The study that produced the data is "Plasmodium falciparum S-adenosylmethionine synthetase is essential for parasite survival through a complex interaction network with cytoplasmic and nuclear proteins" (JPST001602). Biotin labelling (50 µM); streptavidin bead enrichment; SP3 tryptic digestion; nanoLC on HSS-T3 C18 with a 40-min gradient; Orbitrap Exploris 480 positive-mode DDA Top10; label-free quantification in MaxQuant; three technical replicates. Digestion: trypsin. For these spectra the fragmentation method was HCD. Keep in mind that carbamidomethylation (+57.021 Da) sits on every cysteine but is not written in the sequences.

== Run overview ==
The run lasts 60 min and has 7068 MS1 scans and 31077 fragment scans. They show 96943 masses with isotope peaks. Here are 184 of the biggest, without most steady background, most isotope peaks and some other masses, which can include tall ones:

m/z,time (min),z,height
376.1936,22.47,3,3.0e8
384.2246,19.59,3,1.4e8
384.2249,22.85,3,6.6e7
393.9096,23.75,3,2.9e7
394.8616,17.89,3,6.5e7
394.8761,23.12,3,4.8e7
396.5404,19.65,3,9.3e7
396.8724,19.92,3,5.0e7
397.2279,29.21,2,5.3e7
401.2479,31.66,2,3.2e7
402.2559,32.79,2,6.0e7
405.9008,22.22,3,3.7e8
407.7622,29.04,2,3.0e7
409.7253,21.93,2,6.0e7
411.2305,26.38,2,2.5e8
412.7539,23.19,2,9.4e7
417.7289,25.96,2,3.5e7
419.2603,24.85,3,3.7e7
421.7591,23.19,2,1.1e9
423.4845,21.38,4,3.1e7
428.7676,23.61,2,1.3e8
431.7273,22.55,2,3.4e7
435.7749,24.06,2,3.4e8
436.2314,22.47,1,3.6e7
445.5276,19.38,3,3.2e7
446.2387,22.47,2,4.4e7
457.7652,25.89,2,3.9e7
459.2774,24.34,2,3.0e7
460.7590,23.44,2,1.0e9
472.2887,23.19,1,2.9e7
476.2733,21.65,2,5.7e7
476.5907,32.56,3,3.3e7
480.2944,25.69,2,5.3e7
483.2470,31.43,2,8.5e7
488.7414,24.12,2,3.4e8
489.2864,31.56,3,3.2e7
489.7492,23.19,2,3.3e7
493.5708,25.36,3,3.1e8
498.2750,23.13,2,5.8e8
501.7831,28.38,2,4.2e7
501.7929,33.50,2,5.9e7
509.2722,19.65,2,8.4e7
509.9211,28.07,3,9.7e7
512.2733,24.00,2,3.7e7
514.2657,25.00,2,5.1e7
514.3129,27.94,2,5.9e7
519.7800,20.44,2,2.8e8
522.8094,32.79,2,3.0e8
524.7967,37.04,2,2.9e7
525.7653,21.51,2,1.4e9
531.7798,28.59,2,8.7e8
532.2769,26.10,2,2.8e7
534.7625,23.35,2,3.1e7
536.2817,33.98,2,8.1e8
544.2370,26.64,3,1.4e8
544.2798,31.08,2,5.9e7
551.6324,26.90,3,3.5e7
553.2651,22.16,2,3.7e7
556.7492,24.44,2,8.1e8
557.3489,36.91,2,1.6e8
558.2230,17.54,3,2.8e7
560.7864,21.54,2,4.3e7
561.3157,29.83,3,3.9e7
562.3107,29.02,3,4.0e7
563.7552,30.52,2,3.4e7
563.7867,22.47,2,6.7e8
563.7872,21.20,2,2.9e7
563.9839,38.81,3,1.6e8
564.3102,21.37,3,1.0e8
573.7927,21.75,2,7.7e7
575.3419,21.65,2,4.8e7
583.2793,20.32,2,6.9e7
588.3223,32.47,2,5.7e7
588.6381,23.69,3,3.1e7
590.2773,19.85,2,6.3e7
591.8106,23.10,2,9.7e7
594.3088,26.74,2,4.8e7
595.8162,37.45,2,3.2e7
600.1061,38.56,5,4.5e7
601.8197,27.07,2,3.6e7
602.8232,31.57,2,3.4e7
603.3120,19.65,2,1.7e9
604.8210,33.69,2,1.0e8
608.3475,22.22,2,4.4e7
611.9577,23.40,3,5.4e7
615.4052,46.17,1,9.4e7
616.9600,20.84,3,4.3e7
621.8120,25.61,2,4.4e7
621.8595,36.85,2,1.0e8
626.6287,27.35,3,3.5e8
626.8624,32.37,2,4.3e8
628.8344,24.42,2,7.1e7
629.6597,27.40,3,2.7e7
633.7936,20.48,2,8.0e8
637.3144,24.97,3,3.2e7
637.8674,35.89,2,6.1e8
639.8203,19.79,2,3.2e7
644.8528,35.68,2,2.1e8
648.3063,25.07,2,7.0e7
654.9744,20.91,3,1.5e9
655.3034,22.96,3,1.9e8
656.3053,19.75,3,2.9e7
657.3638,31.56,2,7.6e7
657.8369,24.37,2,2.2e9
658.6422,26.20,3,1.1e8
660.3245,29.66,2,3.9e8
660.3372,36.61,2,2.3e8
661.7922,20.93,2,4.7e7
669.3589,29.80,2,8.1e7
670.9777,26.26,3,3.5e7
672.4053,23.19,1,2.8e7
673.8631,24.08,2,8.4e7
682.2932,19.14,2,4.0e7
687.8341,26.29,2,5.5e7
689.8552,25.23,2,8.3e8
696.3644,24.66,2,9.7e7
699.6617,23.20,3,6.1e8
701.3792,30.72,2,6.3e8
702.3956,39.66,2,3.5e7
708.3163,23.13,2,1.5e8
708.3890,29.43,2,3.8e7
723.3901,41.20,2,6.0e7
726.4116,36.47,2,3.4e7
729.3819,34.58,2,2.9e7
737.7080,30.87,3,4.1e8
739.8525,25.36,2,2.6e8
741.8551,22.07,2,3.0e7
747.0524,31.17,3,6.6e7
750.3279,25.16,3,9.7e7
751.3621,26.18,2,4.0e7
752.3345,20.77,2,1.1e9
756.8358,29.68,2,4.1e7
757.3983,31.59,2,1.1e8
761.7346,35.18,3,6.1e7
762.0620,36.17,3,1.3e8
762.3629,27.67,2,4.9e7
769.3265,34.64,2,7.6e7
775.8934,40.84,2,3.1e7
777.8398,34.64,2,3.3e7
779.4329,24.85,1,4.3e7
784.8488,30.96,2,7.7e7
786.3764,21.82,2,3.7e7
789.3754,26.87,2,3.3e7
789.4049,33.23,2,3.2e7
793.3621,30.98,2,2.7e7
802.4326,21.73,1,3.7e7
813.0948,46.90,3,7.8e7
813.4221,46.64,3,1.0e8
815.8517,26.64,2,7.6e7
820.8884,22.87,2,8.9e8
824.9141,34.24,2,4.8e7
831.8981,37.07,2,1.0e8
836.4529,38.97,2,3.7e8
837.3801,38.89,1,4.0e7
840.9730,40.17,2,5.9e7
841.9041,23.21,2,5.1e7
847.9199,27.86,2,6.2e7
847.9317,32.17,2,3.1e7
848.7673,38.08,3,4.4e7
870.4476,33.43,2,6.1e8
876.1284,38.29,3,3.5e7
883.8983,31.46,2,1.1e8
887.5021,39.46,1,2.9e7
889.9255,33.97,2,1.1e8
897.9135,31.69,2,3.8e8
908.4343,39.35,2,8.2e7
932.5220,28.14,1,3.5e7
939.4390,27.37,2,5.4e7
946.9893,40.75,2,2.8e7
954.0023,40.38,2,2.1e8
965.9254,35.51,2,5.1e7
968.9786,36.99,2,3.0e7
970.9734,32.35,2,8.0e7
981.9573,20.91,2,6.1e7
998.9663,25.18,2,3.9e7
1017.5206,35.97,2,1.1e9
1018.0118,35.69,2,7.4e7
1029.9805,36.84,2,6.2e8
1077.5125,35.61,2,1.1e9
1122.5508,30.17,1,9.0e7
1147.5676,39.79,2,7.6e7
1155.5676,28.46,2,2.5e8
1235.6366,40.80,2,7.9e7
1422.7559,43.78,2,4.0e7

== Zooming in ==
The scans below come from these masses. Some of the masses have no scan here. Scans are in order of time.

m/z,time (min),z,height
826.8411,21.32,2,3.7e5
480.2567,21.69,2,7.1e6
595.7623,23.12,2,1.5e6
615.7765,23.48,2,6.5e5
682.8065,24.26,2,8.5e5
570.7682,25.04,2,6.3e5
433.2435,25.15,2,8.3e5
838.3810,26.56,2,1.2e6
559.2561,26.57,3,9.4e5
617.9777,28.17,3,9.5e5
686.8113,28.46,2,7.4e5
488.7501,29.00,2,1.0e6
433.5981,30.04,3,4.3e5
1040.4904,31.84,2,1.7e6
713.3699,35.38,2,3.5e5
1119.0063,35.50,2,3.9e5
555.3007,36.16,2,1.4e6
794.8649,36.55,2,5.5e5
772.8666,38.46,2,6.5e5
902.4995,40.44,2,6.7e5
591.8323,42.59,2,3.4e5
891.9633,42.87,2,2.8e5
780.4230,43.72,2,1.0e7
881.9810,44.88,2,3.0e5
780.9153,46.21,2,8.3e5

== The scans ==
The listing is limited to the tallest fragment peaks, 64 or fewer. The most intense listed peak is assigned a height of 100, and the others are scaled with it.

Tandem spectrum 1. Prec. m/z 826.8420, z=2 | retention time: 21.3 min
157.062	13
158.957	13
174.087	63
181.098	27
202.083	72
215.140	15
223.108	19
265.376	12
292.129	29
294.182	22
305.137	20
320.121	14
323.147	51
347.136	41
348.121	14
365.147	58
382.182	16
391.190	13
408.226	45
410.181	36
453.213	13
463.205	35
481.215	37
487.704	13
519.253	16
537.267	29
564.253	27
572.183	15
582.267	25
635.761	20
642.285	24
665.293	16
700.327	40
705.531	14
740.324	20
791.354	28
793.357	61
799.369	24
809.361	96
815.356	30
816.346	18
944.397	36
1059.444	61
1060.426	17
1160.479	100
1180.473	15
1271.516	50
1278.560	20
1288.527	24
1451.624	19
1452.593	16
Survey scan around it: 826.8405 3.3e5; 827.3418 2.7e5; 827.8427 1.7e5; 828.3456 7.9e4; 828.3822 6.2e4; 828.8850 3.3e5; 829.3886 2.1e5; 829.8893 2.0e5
Best hit: NSYQTDEDYENFK (near certain)
Interpreted peaks: y2 294.182, y3 408.226, y4 537.267, y5 700.327, y6 815.356, y7 944.397, y8 1059.444, y9 1160.479, y10 1288.527, y11 1451.624, b2 202.083, b3 365.147, y3-NH3 391.190, y4-H2O 519.253, y10-NH3 1271.516, y10-H2O++ 635.761, b3-H2O 347.136, b3-NH3 348.121, a2 174.087, internal YQ 292.129

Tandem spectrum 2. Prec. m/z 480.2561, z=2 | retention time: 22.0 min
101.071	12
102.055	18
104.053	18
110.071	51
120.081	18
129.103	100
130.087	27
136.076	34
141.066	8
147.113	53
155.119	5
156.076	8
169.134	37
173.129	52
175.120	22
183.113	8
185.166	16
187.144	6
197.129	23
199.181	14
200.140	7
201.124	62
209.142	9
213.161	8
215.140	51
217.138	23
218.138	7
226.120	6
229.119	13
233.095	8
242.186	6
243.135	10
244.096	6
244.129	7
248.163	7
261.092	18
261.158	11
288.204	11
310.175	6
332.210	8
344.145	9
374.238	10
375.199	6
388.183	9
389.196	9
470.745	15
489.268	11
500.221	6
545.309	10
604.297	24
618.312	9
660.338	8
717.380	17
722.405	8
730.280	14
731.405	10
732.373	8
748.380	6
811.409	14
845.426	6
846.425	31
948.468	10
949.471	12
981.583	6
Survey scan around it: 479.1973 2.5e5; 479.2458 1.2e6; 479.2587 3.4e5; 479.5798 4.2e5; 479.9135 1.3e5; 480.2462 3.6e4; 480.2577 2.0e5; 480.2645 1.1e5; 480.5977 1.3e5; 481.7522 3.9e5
Best hit: EIIDDINK (very likely)
Interpreted peaks: y1 147.113, y2 261.158, y3 374.238, y4 489.268, y5 604.297, y6 717.380, b2 243.135, y1-H2O 129.103, y1-NH3 130.087, y2-NH3 244.129, a1 102.055, a2 215.140, internal IDD 344.145

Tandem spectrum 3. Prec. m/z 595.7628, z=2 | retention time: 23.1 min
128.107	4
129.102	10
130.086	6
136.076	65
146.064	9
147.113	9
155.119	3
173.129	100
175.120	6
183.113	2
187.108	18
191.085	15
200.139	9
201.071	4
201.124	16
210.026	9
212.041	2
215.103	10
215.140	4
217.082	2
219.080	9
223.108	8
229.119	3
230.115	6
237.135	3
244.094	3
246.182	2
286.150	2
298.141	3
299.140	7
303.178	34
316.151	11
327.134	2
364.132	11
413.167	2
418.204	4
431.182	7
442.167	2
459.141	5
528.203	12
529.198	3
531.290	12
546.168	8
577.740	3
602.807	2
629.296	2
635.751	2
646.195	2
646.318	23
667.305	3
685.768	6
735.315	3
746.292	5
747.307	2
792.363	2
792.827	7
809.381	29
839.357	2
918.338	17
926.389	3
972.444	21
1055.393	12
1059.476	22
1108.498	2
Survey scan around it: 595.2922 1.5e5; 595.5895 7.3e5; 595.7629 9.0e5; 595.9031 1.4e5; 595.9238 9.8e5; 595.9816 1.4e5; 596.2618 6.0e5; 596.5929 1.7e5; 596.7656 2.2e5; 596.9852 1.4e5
Best hit: MSYYDIDQR (near certain)
Interpreted peaks: y1 175.120, y2 303.178, y3 418.204, y4 531.290, y5 646.318, y6 809.381, y7 972.444, y8 1059.476, b2 219.080, y2-NH3 286.150, y5-NH3 629.296, b2-H2O 201.071, b3-H2O 364.132, a2 191.085, internal DI-CO 201.124, internal DI 229.119, internal DQ 244.094, internal YY-CO 299.140, internal YY 327.134, internal SYYD 529.198, imm(Y) 136.076

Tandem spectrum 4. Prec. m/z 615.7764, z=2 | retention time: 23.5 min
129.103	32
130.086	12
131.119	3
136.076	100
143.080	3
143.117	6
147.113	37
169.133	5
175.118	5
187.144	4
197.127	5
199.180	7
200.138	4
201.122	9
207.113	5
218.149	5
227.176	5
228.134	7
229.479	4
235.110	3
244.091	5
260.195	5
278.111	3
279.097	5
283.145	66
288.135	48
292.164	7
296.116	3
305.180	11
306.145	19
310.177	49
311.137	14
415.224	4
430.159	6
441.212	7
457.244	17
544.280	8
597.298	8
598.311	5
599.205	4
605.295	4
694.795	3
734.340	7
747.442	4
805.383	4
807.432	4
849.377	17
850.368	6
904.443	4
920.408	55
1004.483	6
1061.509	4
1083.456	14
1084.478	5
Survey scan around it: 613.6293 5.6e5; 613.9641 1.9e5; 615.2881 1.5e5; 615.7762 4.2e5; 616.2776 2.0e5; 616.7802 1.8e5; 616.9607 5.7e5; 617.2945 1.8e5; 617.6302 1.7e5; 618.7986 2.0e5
Best hit: FYADENWSAK (near certain)
Interpreted peaks: y1 147.113, y2 218.149, y3 305.180, y5 605.295, y6 734.340, y7 849.377, y8 920.408, y9 1083.456, b2 311.137, y1-H2O 129.103, y1-NH3 130.086, y2-H2O 200.138, y2-NH3 201.122, a2 283.145, internal EN 244.091, imm(Y) 136.076

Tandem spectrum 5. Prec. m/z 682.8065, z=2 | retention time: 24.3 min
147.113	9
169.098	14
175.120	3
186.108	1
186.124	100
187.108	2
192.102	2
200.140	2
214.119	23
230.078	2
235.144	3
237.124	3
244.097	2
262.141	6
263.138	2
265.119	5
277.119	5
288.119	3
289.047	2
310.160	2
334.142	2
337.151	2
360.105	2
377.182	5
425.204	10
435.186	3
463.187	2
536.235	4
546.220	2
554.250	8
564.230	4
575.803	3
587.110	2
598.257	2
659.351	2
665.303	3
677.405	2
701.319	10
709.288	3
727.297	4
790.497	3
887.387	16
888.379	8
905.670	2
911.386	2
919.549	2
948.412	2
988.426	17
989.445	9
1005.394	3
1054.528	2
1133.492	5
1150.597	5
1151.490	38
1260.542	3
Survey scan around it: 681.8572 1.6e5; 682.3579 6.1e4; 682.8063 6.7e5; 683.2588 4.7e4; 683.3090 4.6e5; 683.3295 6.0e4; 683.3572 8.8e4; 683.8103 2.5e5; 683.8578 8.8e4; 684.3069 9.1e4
Best hit: NVYTGEFEYDK (near certain)
Interpreted peaks: y1 147.113, y2 262.141, y3 425.204, y4 554.250, y5 701.319, y7 887.387, y8 988.426, y9 1151.490, b2 214.119, b3 377.182, y4-H2O 536.235, y7-H2O++ 435.186, y9-H2O 1133.492, a2 186.124, internal VY-CO 235.144, internal YT-CO 237.124, internal VY 263.138, internal YT 265.119, internal EF 277.119, internal TGE 288.119, internal GEF 334.142

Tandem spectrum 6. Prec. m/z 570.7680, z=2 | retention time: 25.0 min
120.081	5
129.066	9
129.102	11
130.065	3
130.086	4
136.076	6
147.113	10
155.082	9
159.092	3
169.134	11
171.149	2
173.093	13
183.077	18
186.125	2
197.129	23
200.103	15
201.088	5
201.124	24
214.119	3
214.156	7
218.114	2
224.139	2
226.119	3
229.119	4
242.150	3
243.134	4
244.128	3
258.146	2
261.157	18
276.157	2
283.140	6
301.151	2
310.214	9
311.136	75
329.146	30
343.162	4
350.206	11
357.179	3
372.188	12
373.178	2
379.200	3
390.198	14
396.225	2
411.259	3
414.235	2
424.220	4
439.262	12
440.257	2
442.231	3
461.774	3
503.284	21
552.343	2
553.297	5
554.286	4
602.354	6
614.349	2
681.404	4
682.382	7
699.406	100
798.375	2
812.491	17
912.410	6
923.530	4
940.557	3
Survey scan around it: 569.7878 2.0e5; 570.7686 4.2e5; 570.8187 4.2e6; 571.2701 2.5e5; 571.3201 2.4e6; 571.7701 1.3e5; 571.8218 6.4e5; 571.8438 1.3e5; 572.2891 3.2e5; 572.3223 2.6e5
Best hit: DINVEMYEK (likely)
Interpreted peaks: y1 147.113, y2 276.157, y6 798.375, y7 912.410, b2 229.119, b3 343.162, b4 442.231, y1-H2O 129.102, y1-NH3 130.086, y2-H2O 258.146, b4-H2O 424.220, a2 201.124, a4 414.235, imm(Y) 136.076
Probable co-eluting peptide: EAQLPVIENK (2+, m/z 570.82): b2 201.088, y2 261.157, b3 329.146, y3 390.198, y4 503.284, y5 602.354, y6 699.406, y7 812.491

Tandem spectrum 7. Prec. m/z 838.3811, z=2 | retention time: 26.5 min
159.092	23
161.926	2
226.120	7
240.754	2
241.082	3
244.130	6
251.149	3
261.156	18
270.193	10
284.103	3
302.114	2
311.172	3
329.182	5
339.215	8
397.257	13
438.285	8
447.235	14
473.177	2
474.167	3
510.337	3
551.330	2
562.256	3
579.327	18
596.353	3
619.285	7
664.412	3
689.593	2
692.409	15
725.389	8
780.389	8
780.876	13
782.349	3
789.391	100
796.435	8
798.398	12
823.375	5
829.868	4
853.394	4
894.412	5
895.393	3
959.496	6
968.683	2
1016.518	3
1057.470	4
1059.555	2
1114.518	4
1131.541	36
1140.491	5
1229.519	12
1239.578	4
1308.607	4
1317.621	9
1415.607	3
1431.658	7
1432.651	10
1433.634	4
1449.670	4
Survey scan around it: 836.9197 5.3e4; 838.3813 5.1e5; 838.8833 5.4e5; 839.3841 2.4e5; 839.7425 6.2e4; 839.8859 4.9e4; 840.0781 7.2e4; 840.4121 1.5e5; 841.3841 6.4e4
Best hit: RLS(ph)VSAEAYGDWNK (near certain)
Interpreted peaks: y2 261.156, y3 447.235, y4 562.256, y5 619.285, y6 782.349, y7 853.394, y10 1140.491, y11 1239.578, b2 270.193, b7 823.375, b8 894.412, b9 1057.470, b11 1229.519, b12 1415.607, y2-NH3 244.130, y12-H3PO4 1308.607, b3-H3PO4 339.215, b4-H3PO4 438.285, b6-H3PO4 596.353, b7-H3PO4 725.389, b8-H3PO4 796.435, b9-H3PO4 959.496, b10-H3PO4 1016.518, b11-H3PO4 1131.541, b12-H3PO4 1317.621, b13-H3PO4 1431.658, p-H3PO4++ 789.391, p-NH3++ 829.868, internal DW 302.114, internal GDWN 473.177, imm(W) 159.092, b13-H3PO4 isotope 1432.651

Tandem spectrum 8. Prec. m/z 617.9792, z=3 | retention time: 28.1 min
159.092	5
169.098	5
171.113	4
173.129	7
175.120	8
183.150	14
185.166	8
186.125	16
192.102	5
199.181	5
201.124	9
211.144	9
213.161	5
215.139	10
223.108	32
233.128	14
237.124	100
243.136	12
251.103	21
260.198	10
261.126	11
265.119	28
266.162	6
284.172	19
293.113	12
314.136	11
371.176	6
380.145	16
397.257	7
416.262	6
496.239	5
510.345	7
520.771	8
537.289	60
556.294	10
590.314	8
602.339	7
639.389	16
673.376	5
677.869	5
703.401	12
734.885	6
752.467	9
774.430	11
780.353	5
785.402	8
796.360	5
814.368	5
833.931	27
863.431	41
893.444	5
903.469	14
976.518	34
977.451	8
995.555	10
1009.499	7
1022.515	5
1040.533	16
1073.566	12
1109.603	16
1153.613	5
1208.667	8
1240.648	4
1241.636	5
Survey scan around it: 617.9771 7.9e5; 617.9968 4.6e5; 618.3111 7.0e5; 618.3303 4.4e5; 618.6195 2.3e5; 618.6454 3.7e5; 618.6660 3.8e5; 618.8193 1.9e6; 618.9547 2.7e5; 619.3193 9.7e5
Best hit: TYSYEVNDQIELIHK (near certain)
Interpreted peaks: y2 284.172, y3 397.257, y4 510.345, y5 639.389, y6 752.467, y8 995.555, y9 1109.603, y10 1208.667, b2 265.119, y2-H2O 266.162, y13-H2O++ 785.402, a2 237.124, internal SYE 380.145
Probable co-eluting peptide: GKPTDLSIHETAWGLAR (3+, m/z 618.00): y1 175.120, b2 186.125, y4 416.262, y5 602.339, y6 673.376, y7 774.430, y8 903.469, y9 1040.533, y10 1153.613, y11 1240.648

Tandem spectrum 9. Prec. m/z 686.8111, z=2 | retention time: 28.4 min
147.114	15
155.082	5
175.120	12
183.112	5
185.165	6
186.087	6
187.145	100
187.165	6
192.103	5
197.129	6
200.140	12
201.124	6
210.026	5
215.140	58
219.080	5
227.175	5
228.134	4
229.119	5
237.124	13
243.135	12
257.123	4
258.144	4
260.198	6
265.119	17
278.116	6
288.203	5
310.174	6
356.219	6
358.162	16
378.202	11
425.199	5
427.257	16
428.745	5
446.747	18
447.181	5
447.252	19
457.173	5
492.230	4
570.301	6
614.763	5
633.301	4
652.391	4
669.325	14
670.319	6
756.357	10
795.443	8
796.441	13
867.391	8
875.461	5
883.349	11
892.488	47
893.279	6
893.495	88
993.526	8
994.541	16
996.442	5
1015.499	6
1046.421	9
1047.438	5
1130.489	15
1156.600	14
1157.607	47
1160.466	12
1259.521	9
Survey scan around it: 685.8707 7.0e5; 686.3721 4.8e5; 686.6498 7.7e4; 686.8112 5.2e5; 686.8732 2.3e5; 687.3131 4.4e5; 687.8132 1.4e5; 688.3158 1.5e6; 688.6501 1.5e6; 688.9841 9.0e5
Best hit: LEDMQSPFDYK (near certain)
Interpreted peaks: y1 147.114, y2 310.174, y3 425.199, y5 669.325, y6 756.357, y9 1130.489, y10 1259.521, b2 243.135, b3 358.162, y7-NH3 867.391, b9-NH3 1046.421, a2 215.140

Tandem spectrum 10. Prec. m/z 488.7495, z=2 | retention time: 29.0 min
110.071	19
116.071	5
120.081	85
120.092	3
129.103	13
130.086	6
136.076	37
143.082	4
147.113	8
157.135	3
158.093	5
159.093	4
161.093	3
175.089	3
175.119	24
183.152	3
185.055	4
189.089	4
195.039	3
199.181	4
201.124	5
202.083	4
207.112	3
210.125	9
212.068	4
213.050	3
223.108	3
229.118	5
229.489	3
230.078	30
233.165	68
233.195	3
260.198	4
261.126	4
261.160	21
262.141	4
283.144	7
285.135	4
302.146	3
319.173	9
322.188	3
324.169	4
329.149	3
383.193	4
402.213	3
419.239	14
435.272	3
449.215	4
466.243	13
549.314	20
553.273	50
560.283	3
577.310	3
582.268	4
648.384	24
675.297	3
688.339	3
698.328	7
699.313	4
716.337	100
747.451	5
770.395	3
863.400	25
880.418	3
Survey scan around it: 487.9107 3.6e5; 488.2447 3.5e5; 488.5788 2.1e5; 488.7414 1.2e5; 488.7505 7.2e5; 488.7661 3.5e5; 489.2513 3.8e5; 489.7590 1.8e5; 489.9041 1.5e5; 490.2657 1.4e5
Best hit: LFYSFGSR (near certain)
Interpreted peaks: y1 175.119, y3 319.173, y4 466.243, y5 553.273, y6 716.337, y7 863.400, b2 261.160, y1-NH3 158.093, y3-NH3 302.146, y4-NH3 449.215, y6-H2O 698.328, y6-NH3 699.313, a2 233.165, imm(F) 120.081, imm(Y) 136.076
Probable co-eluting peptide: DNVVNFIR (2+, m/z 488.77): b2 230.078, y3 435.272, y4 549.314, y5 648.384, y6 747.451

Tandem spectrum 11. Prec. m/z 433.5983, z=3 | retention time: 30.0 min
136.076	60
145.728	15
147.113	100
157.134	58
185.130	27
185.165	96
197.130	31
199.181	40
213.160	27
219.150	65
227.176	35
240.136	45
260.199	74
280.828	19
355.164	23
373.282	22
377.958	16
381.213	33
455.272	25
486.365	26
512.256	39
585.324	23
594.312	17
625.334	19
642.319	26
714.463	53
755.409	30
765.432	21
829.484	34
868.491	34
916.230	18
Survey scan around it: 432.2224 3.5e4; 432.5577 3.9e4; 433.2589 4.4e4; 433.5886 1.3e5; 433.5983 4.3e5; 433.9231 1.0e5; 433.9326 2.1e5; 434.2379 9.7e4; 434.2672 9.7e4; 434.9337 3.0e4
Best hit: LVEKDPMLILK (near certain)
Interpreted peaks: y1 147.113, y2 260.199, y3 373.282, y4 486.365, y6 714.463, y7 829.484, b2 213.160, b5 585.324, a2 185.165, internal PMLI 455.272

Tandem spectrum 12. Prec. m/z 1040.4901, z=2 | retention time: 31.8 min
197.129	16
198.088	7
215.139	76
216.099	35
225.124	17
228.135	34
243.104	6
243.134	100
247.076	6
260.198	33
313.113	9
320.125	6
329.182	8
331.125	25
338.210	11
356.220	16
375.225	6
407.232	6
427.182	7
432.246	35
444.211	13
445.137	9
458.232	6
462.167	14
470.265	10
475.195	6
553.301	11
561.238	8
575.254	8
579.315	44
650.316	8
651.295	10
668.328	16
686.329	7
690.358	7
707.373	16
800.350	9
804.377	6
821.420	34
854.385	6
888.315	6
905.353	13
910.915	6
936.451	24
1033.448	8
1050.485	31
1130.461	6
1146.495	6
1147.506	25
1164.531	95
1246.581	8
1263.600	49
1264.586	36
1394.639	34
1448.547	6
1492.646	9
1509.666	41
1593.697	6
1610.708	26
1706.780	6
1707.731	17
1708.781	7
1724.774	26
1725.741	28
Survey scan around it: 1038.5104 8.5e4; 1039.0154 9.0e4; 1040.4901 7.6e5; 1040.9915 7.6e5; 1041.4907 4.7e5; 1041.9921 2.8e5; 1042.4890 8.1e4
Best hit: ELINTDMVNNDNQFGDLK (near certain)
Interpreted peaks: y2 260.198, y3 375.225, y4 432.246, y5 579.315, y6 707.373, y7 821.420, y8 936.451, y9 1050.485, y10 1164.531, y11 1263.600, y12 1394.639, y13 1509.666, y14 1610.708, y15 1724.774, b2 243.134, b3 356.220, b4 470.265, y10-NH3 1147.506, y11-NH3 1246.581, y13-NH3 1492.646, y14-NH3 1593.697, y15-NH3 1707.731, y16-NH3++ 910.915, b2-H2O 225.124, b3-H2O 338.210, b5-H2O 553.301, b6-H2O 668.328, b7-NH3 800.350, a2 215.139, internal NT-H2O 198.088, internal NT 216.099, internal IN 228.135, internal DM 247.076, internal NTD-H2O 313.113, internal FGD 320.125, internal INT 329.182, internal NTD 331.125, internal INTD 444.211, internal NTDM 462.167

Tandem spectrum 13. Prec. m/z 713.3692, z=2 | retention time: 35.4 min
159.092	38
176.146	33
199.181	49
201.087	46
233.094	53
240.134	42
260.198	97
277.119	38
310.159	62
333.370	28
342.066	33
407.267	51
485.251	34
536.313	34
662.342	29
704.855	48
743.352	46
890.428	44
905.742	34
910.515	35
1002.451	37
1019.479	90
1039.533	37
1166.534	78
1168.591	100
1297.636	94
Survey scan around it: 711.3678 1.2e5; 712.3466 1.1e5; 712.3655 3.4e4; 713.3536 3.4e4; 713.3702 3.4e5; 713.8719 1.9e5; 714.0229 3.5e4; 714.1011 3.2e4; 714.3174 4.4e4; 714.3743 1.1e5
Best hit: KEEENLFEFLK (near certain)
Interpreted peaks: y2 260.198, y3 407.267, y4 536.313, y7 910.515, y8 1039.533, y9 1168.591, y10 1297.636, b6 743.352, b7 890.428, b8 1019.479, b9 1166.534, b2-H2O 240.134, b8-NH3 1002.451, p-NH3++ 704.855, internal FE 277.119

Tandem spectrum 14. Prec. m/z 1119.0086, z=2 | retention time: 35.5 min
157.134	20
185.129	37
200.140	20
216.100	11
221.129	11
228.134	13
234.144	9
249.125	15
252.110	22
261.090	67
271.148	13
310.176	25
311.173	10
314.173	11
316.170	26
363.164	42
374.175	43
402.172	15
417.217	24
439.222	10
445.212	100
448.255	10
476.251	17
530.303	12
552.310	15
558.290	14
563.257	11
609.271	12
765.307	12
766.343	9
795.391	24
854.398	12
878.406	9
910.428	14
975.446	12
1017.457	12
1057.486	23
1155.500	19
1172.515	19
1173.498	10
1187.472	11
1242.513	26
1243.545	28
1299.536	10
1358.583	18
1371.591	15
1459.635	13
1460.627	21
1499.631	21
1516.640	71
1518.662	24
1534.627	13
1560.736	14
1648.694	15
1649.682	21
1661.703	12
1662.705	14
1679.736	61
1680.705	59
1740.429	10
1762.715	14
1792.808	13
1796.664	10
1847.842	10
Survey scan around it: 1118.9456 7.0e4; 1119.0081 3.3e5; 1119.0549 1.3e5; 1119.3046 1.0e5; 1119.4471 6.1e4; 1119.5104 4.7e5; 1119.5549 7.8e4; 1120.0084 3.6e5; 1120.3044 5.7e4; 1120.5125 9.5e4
Best hit: ALMEIYGTDADFDNELEYK (near certain)
Interpreted peaks: y2 310.176, y3 439.222, y4 552.310, y6 795.391, y7 910.428, y8 1057.486, y9 1172.515, y10 1243.545, y11 1358.583, y12 1459.635, y13 1516.640, y14 1679.736, y15 1792.808, b2 185.129, b3 316.170, b4 445.212, b5 558.290, y9-NH3 1155.500, y13-NH3 1499.631, y14-H2O 1661.703, y14-NH3 1662.705, a2 157.134, a4 417.217, a5 530.303, internal ME 261.090, internal LME 374.175, y12 isotope 1460.627

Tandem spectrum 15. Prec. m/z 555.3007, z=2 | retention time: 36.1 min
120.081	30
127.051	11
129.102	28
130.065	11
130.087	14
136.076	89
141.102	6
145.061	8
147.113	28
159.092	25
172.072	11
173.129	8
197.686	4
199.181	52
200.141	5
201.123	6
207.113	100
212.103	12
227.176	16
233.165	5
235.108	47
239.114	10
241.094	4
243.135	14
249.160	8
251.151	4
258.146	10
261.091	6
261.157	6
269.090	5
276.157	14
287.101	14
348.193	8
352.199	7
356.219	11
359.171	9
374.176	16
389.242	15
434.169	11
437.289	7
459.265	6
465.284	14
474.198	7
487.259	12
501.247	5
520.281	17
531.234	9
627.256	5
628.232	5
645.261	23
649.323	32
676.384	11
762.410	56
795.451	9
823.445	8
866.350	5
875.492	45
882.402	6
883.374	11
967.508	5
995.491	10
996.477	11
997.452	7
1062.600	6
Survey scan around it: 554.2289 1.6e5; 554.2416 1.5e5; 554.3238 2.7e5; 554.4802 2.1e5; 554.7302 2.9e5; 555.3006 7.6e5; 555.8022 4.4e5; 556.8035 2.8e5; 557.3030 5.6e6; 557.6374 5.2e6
Best hit: AYILEMLEK (near certain)
Interpreted peaks: y1 147.113, y2 276.157, y3 389.242, y4 520.281, y5 649.323, y6 762.410, y7 875.492, b2 235.108, b3 348.193, y1-H2O 129.102, y1-NH3 130.087, y2-H2O 258.146, a2 207.113, internal IL-CO 199.181, internal IL 227.176, internal LE 243.135, internal EM 261.091, internal ILE 356.219, internal LEM 374.176, internal ILEM 487.259, imm(Y) 136.076

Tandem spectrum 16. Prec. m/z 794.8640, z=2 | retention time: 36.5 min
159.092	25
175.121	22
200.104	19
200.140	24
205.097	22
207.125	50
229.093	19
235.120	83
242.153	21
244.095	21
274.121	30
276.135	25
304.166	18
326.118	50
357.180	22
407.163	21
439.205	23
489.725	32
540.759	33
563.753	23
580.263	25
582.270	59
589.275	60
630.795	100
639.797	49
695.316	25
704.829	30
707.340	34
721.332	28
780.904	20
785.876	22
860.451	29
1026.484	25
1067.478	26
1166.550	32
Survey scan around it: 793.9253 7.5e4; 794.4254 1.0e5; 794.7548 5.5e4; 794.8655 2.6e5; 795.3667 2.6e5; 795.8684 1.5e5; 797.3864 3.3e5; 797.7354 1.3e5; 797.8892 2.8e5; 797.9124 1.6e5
Best hit: no peptide assigned

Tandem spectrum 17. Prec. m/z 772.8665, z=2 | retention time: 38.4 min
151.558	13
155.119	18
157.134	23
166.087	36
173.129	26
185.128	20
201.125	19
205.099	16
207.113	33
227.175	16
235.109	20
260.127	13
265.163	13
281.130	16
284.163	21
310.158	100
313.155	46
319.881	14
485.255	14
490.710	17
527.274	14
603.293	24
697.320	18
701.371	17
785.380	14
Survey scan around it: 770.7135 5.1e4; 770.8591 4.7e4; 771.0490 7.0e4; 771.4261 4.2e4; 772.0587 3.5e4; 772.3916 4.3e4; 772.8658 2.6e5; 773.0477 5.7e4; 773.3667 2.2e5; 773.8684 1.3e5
Best hit: unidentified

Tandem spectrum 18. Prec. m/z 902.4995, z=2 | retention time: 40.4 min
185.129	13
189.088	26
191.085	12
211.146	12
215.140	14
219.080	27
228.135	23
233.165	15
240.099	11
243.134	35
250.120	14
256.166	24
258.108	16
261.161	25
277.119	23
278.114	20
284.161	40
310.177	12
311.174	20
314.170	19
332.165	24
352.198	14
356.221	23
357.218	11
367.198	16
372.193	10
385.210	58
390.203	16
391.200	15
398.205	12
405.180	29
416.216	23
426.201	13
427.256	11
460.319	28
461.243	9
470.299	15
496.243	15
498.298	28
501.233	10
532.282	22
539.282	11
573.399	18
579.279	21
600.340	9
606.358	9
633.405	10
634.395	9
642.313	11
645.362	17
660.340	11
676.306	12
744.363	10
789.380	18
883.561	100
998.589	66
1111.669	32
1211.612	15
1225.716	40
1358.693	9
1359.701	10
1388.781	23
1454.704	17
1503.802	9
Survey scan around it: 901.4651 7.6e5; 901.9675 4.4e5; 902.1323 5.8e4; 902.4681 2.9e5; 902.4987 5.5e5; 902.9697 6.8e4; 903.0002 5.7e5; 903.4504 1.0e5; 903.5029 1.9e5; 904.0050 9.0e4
Best hit: STLNYNIDPNVISLLK (near certain)
Interpreted peaks: y4 460.319, y5 573.399, y8 883.561, y9 998.589, y10 1111.669, y11 1225.716, y12 1388.781, b2 189.088, b4 416.216, b5 579.279, b3-H2O 284.161, b4-H2O 398.205, b7-NH3 789.380, internal PNV 311.174, internal LNY 391.200, internal DPNV 426.201

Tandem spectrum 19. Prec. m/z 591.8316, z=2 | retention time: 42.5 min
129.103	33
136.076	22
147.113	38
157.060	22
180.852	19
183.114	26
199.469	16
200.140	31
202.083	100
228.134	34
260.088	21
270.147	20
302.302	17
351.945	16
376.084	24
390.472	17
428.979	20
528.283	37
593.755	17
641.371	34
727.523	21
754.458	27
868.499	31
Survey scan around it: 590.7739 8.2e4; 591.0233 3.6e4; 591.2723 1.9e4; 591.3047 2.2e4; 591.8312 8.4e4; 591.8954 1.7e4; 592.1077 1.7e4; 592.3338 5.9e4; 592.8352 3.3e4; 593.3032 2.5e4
Best hit: SNINLLSFFK (near certain)
Interpreted peaks: y1 147.113, y4 528.283, y5 641.371, y6 754.458, y7 868.499, b2 202.083, y1-H2O 129.103, internal NI-CO 200.140, internal NI 228.134

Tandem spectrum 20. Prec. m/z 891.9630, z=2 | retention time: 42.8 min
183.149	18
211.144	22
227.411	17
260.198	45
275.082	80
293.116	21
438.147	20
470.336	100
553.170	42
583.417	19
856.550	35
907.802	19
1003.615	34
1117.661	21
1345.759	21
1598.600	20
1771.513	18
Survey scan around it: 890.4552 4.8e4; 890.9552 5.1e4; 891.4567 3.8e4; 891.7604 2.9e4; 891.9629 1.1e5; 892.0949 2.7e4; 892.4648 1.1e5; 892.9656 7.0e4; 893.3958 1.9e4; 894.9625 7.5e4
Best hit: NCYDLNFSSVLPIIK (near certain)
Interpreted peaks: y2 260.198, y4 470.336, y5 583.417, y8 856.550, y9 1003.615, y10 1117.661, y12 1345.759, b2 275.082, b3 438.147, b4 553.170, internal LP-CO 183.149, internal LP 211.144

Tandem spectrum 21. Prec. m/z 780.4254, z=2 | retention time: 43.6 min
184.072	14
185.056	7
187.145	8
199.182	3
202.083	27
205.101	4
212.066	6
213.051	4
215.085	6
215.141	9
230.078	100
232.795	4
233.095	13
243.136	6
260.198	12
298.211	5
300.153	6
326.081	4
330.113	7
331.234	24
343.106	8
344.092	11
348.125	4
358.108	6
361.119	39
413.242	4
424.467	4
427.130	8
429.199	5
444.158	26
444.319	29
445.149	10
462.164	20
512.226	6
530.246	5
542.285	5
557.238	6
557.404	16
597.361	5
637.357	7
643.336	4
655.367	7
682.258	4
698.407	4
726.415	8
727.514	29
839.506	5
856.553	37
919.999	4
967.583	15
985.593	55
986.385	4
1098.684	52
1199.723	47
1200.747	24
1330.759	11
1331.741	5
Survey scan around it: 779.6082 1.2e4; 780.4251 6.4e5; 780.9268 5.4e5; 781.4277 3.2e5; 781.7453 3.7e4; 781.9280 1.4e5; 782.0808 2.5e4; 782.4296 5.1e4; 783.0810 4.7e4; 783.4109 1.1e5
Best hit: NDMTLEEGLLLALK (near certain)
Interpreted peaks: y2 260.198, y3 331.234, y4 444.319, y5 557.404, y7 727.514, y8 856.553, y9 985.593, y10 1098.684, y11 1199.723, y12 1330.759, b2 230.078, b3 361.119, b4 462.164, y9-H2O 967.583, b2-H2O 212.066, b2-NH3 213.051, b3-H2O 343.106, b3-NH3 344.092, b4-H2O 444.158, b5-H2O 557.238, a2 202.083, internal TL-CO 187.145, internal MT-CO 205.101, internal MT-H2O 215.085, internal TL 215.141, internal MT 233.095, internal LE 243.136, internal LLA 298.211, internal DMT-H2O 330.113, internal DMT 348.125, internal EGLL 413.242, internal LEEG 429.199

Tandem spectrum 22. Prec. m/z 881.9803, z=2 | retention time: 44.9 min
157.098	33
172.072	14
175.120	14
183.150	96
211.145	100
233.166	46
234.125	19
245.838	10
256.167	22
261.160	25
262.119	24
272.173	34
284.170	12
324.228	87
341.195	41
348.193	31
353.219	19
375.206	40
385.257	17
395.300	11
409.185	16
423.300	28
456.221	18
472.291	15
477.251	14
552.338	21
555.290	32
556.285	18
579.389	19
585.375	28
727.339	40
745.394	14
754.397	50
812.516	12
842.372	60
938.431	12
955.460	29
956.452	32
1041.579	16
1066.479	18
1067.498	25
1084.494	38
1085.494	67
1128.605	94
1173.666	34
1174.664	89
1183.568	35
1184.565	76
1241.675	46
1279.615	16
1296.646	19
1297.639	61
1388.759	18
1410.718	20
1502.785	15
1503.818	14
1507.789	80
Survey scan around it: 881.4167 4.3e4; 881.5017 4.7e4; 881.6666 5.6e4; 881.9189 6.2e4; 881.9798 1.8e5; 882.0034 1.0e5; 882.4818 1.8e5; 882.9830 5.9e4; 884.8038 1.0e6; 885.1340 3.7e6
Best hit: LFNFLSDNNILSLPR (near certain)
Interpreted peaks: y1 175.120, y2 272.173, y3 385.257, y4 472.291, y5 585.375, y9 1041.579, y10 1128.605, y12 1388.759, b2 261.160, b3 375.206, a2 233.166, internal FLS 348.193, internal FNF 409.185

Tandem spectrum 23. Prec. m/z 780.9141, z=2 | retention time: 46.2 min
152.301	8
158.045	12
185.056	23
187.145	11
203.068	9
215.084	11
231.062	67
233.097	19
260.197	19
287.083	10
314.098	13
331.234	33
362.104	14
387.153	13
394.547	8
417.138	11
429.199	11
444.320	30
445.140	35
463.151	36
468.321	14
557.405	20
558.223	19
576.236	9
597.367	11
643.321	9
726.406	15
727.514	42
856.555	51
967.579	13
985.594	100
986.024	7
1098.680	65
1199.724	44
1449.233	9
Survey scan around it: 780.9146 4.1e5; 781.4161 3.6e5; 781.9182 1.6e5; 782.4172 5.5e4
Relative to scan 21, the neutral mass is about 0.98 Da heavier. Shared peaks include that scan's y3, y4, y5, y7, y8, y9, y10 and y11. Moved by the same mass: scan 21's b2 to 231.062, b3 to 362.104, b4 to 463.151.
Best hit: N(deam)DMTLEEGLLLALK (near certain)
Interpreted peaks: y2 260.197, y3 331.234, y4 444.320, y5 557.405, y7 727.514, y8 856.555, y9 985.594, y10 1098.680, y11 1199.724, b2 231.062, b3 362.104, b4 463.151, b5 576.236, y9-H2O 967.579, b4-H2O 445.140, b5-H2O 558.223, a2 203.068, internal MT-H2O 215.084, internal MT 233.097, internal LEEG 429.199

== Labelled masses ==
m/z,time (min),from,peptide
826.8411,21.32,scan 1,NSYQTDEDYENFK
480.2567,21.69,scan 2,EIIDDINK
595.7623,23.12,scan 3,MSYYDIDQR
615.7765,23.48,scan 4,FYADENWSAK
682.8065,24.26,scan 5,NVYTGEFEYDK
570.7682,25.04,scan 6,DINVEMYEK (uncertain)
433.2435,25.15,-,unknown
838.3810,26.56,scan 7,RLS(ph)VSAEAYGDWNK
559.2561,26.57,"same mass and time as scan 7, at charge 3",RLS(ph)VSAEAYGDWNK
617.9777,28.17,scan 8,TYSYEVNDQIELIHK
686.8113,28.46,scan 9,LEDMQSPFDYK
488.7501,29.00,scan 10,LFYSFGSR
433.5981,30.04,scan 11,LVEKDPMLILK
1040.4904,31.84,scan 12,ELINTDMVNNDNQFGDLK
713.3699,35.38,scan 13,KEEENLFEFLK
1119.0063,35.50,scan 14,ALMEIYGTDADFDNELEYK
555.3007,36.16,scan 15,AYILEMLEK
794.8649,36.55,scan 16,unknown
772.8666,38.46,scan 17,unknown
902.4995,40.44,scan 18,STLNYNIDPNVISLLK
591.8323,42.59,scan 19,SNINLLSFFK
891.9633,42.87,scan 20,NCYDLNFSSVLPIIK
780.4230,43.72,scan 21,NDMTLEEGLLLALK
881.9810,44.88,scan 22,LFNFLSDNNILSLPR
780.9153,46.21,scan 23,N(deam)DMTLEEGLLLALK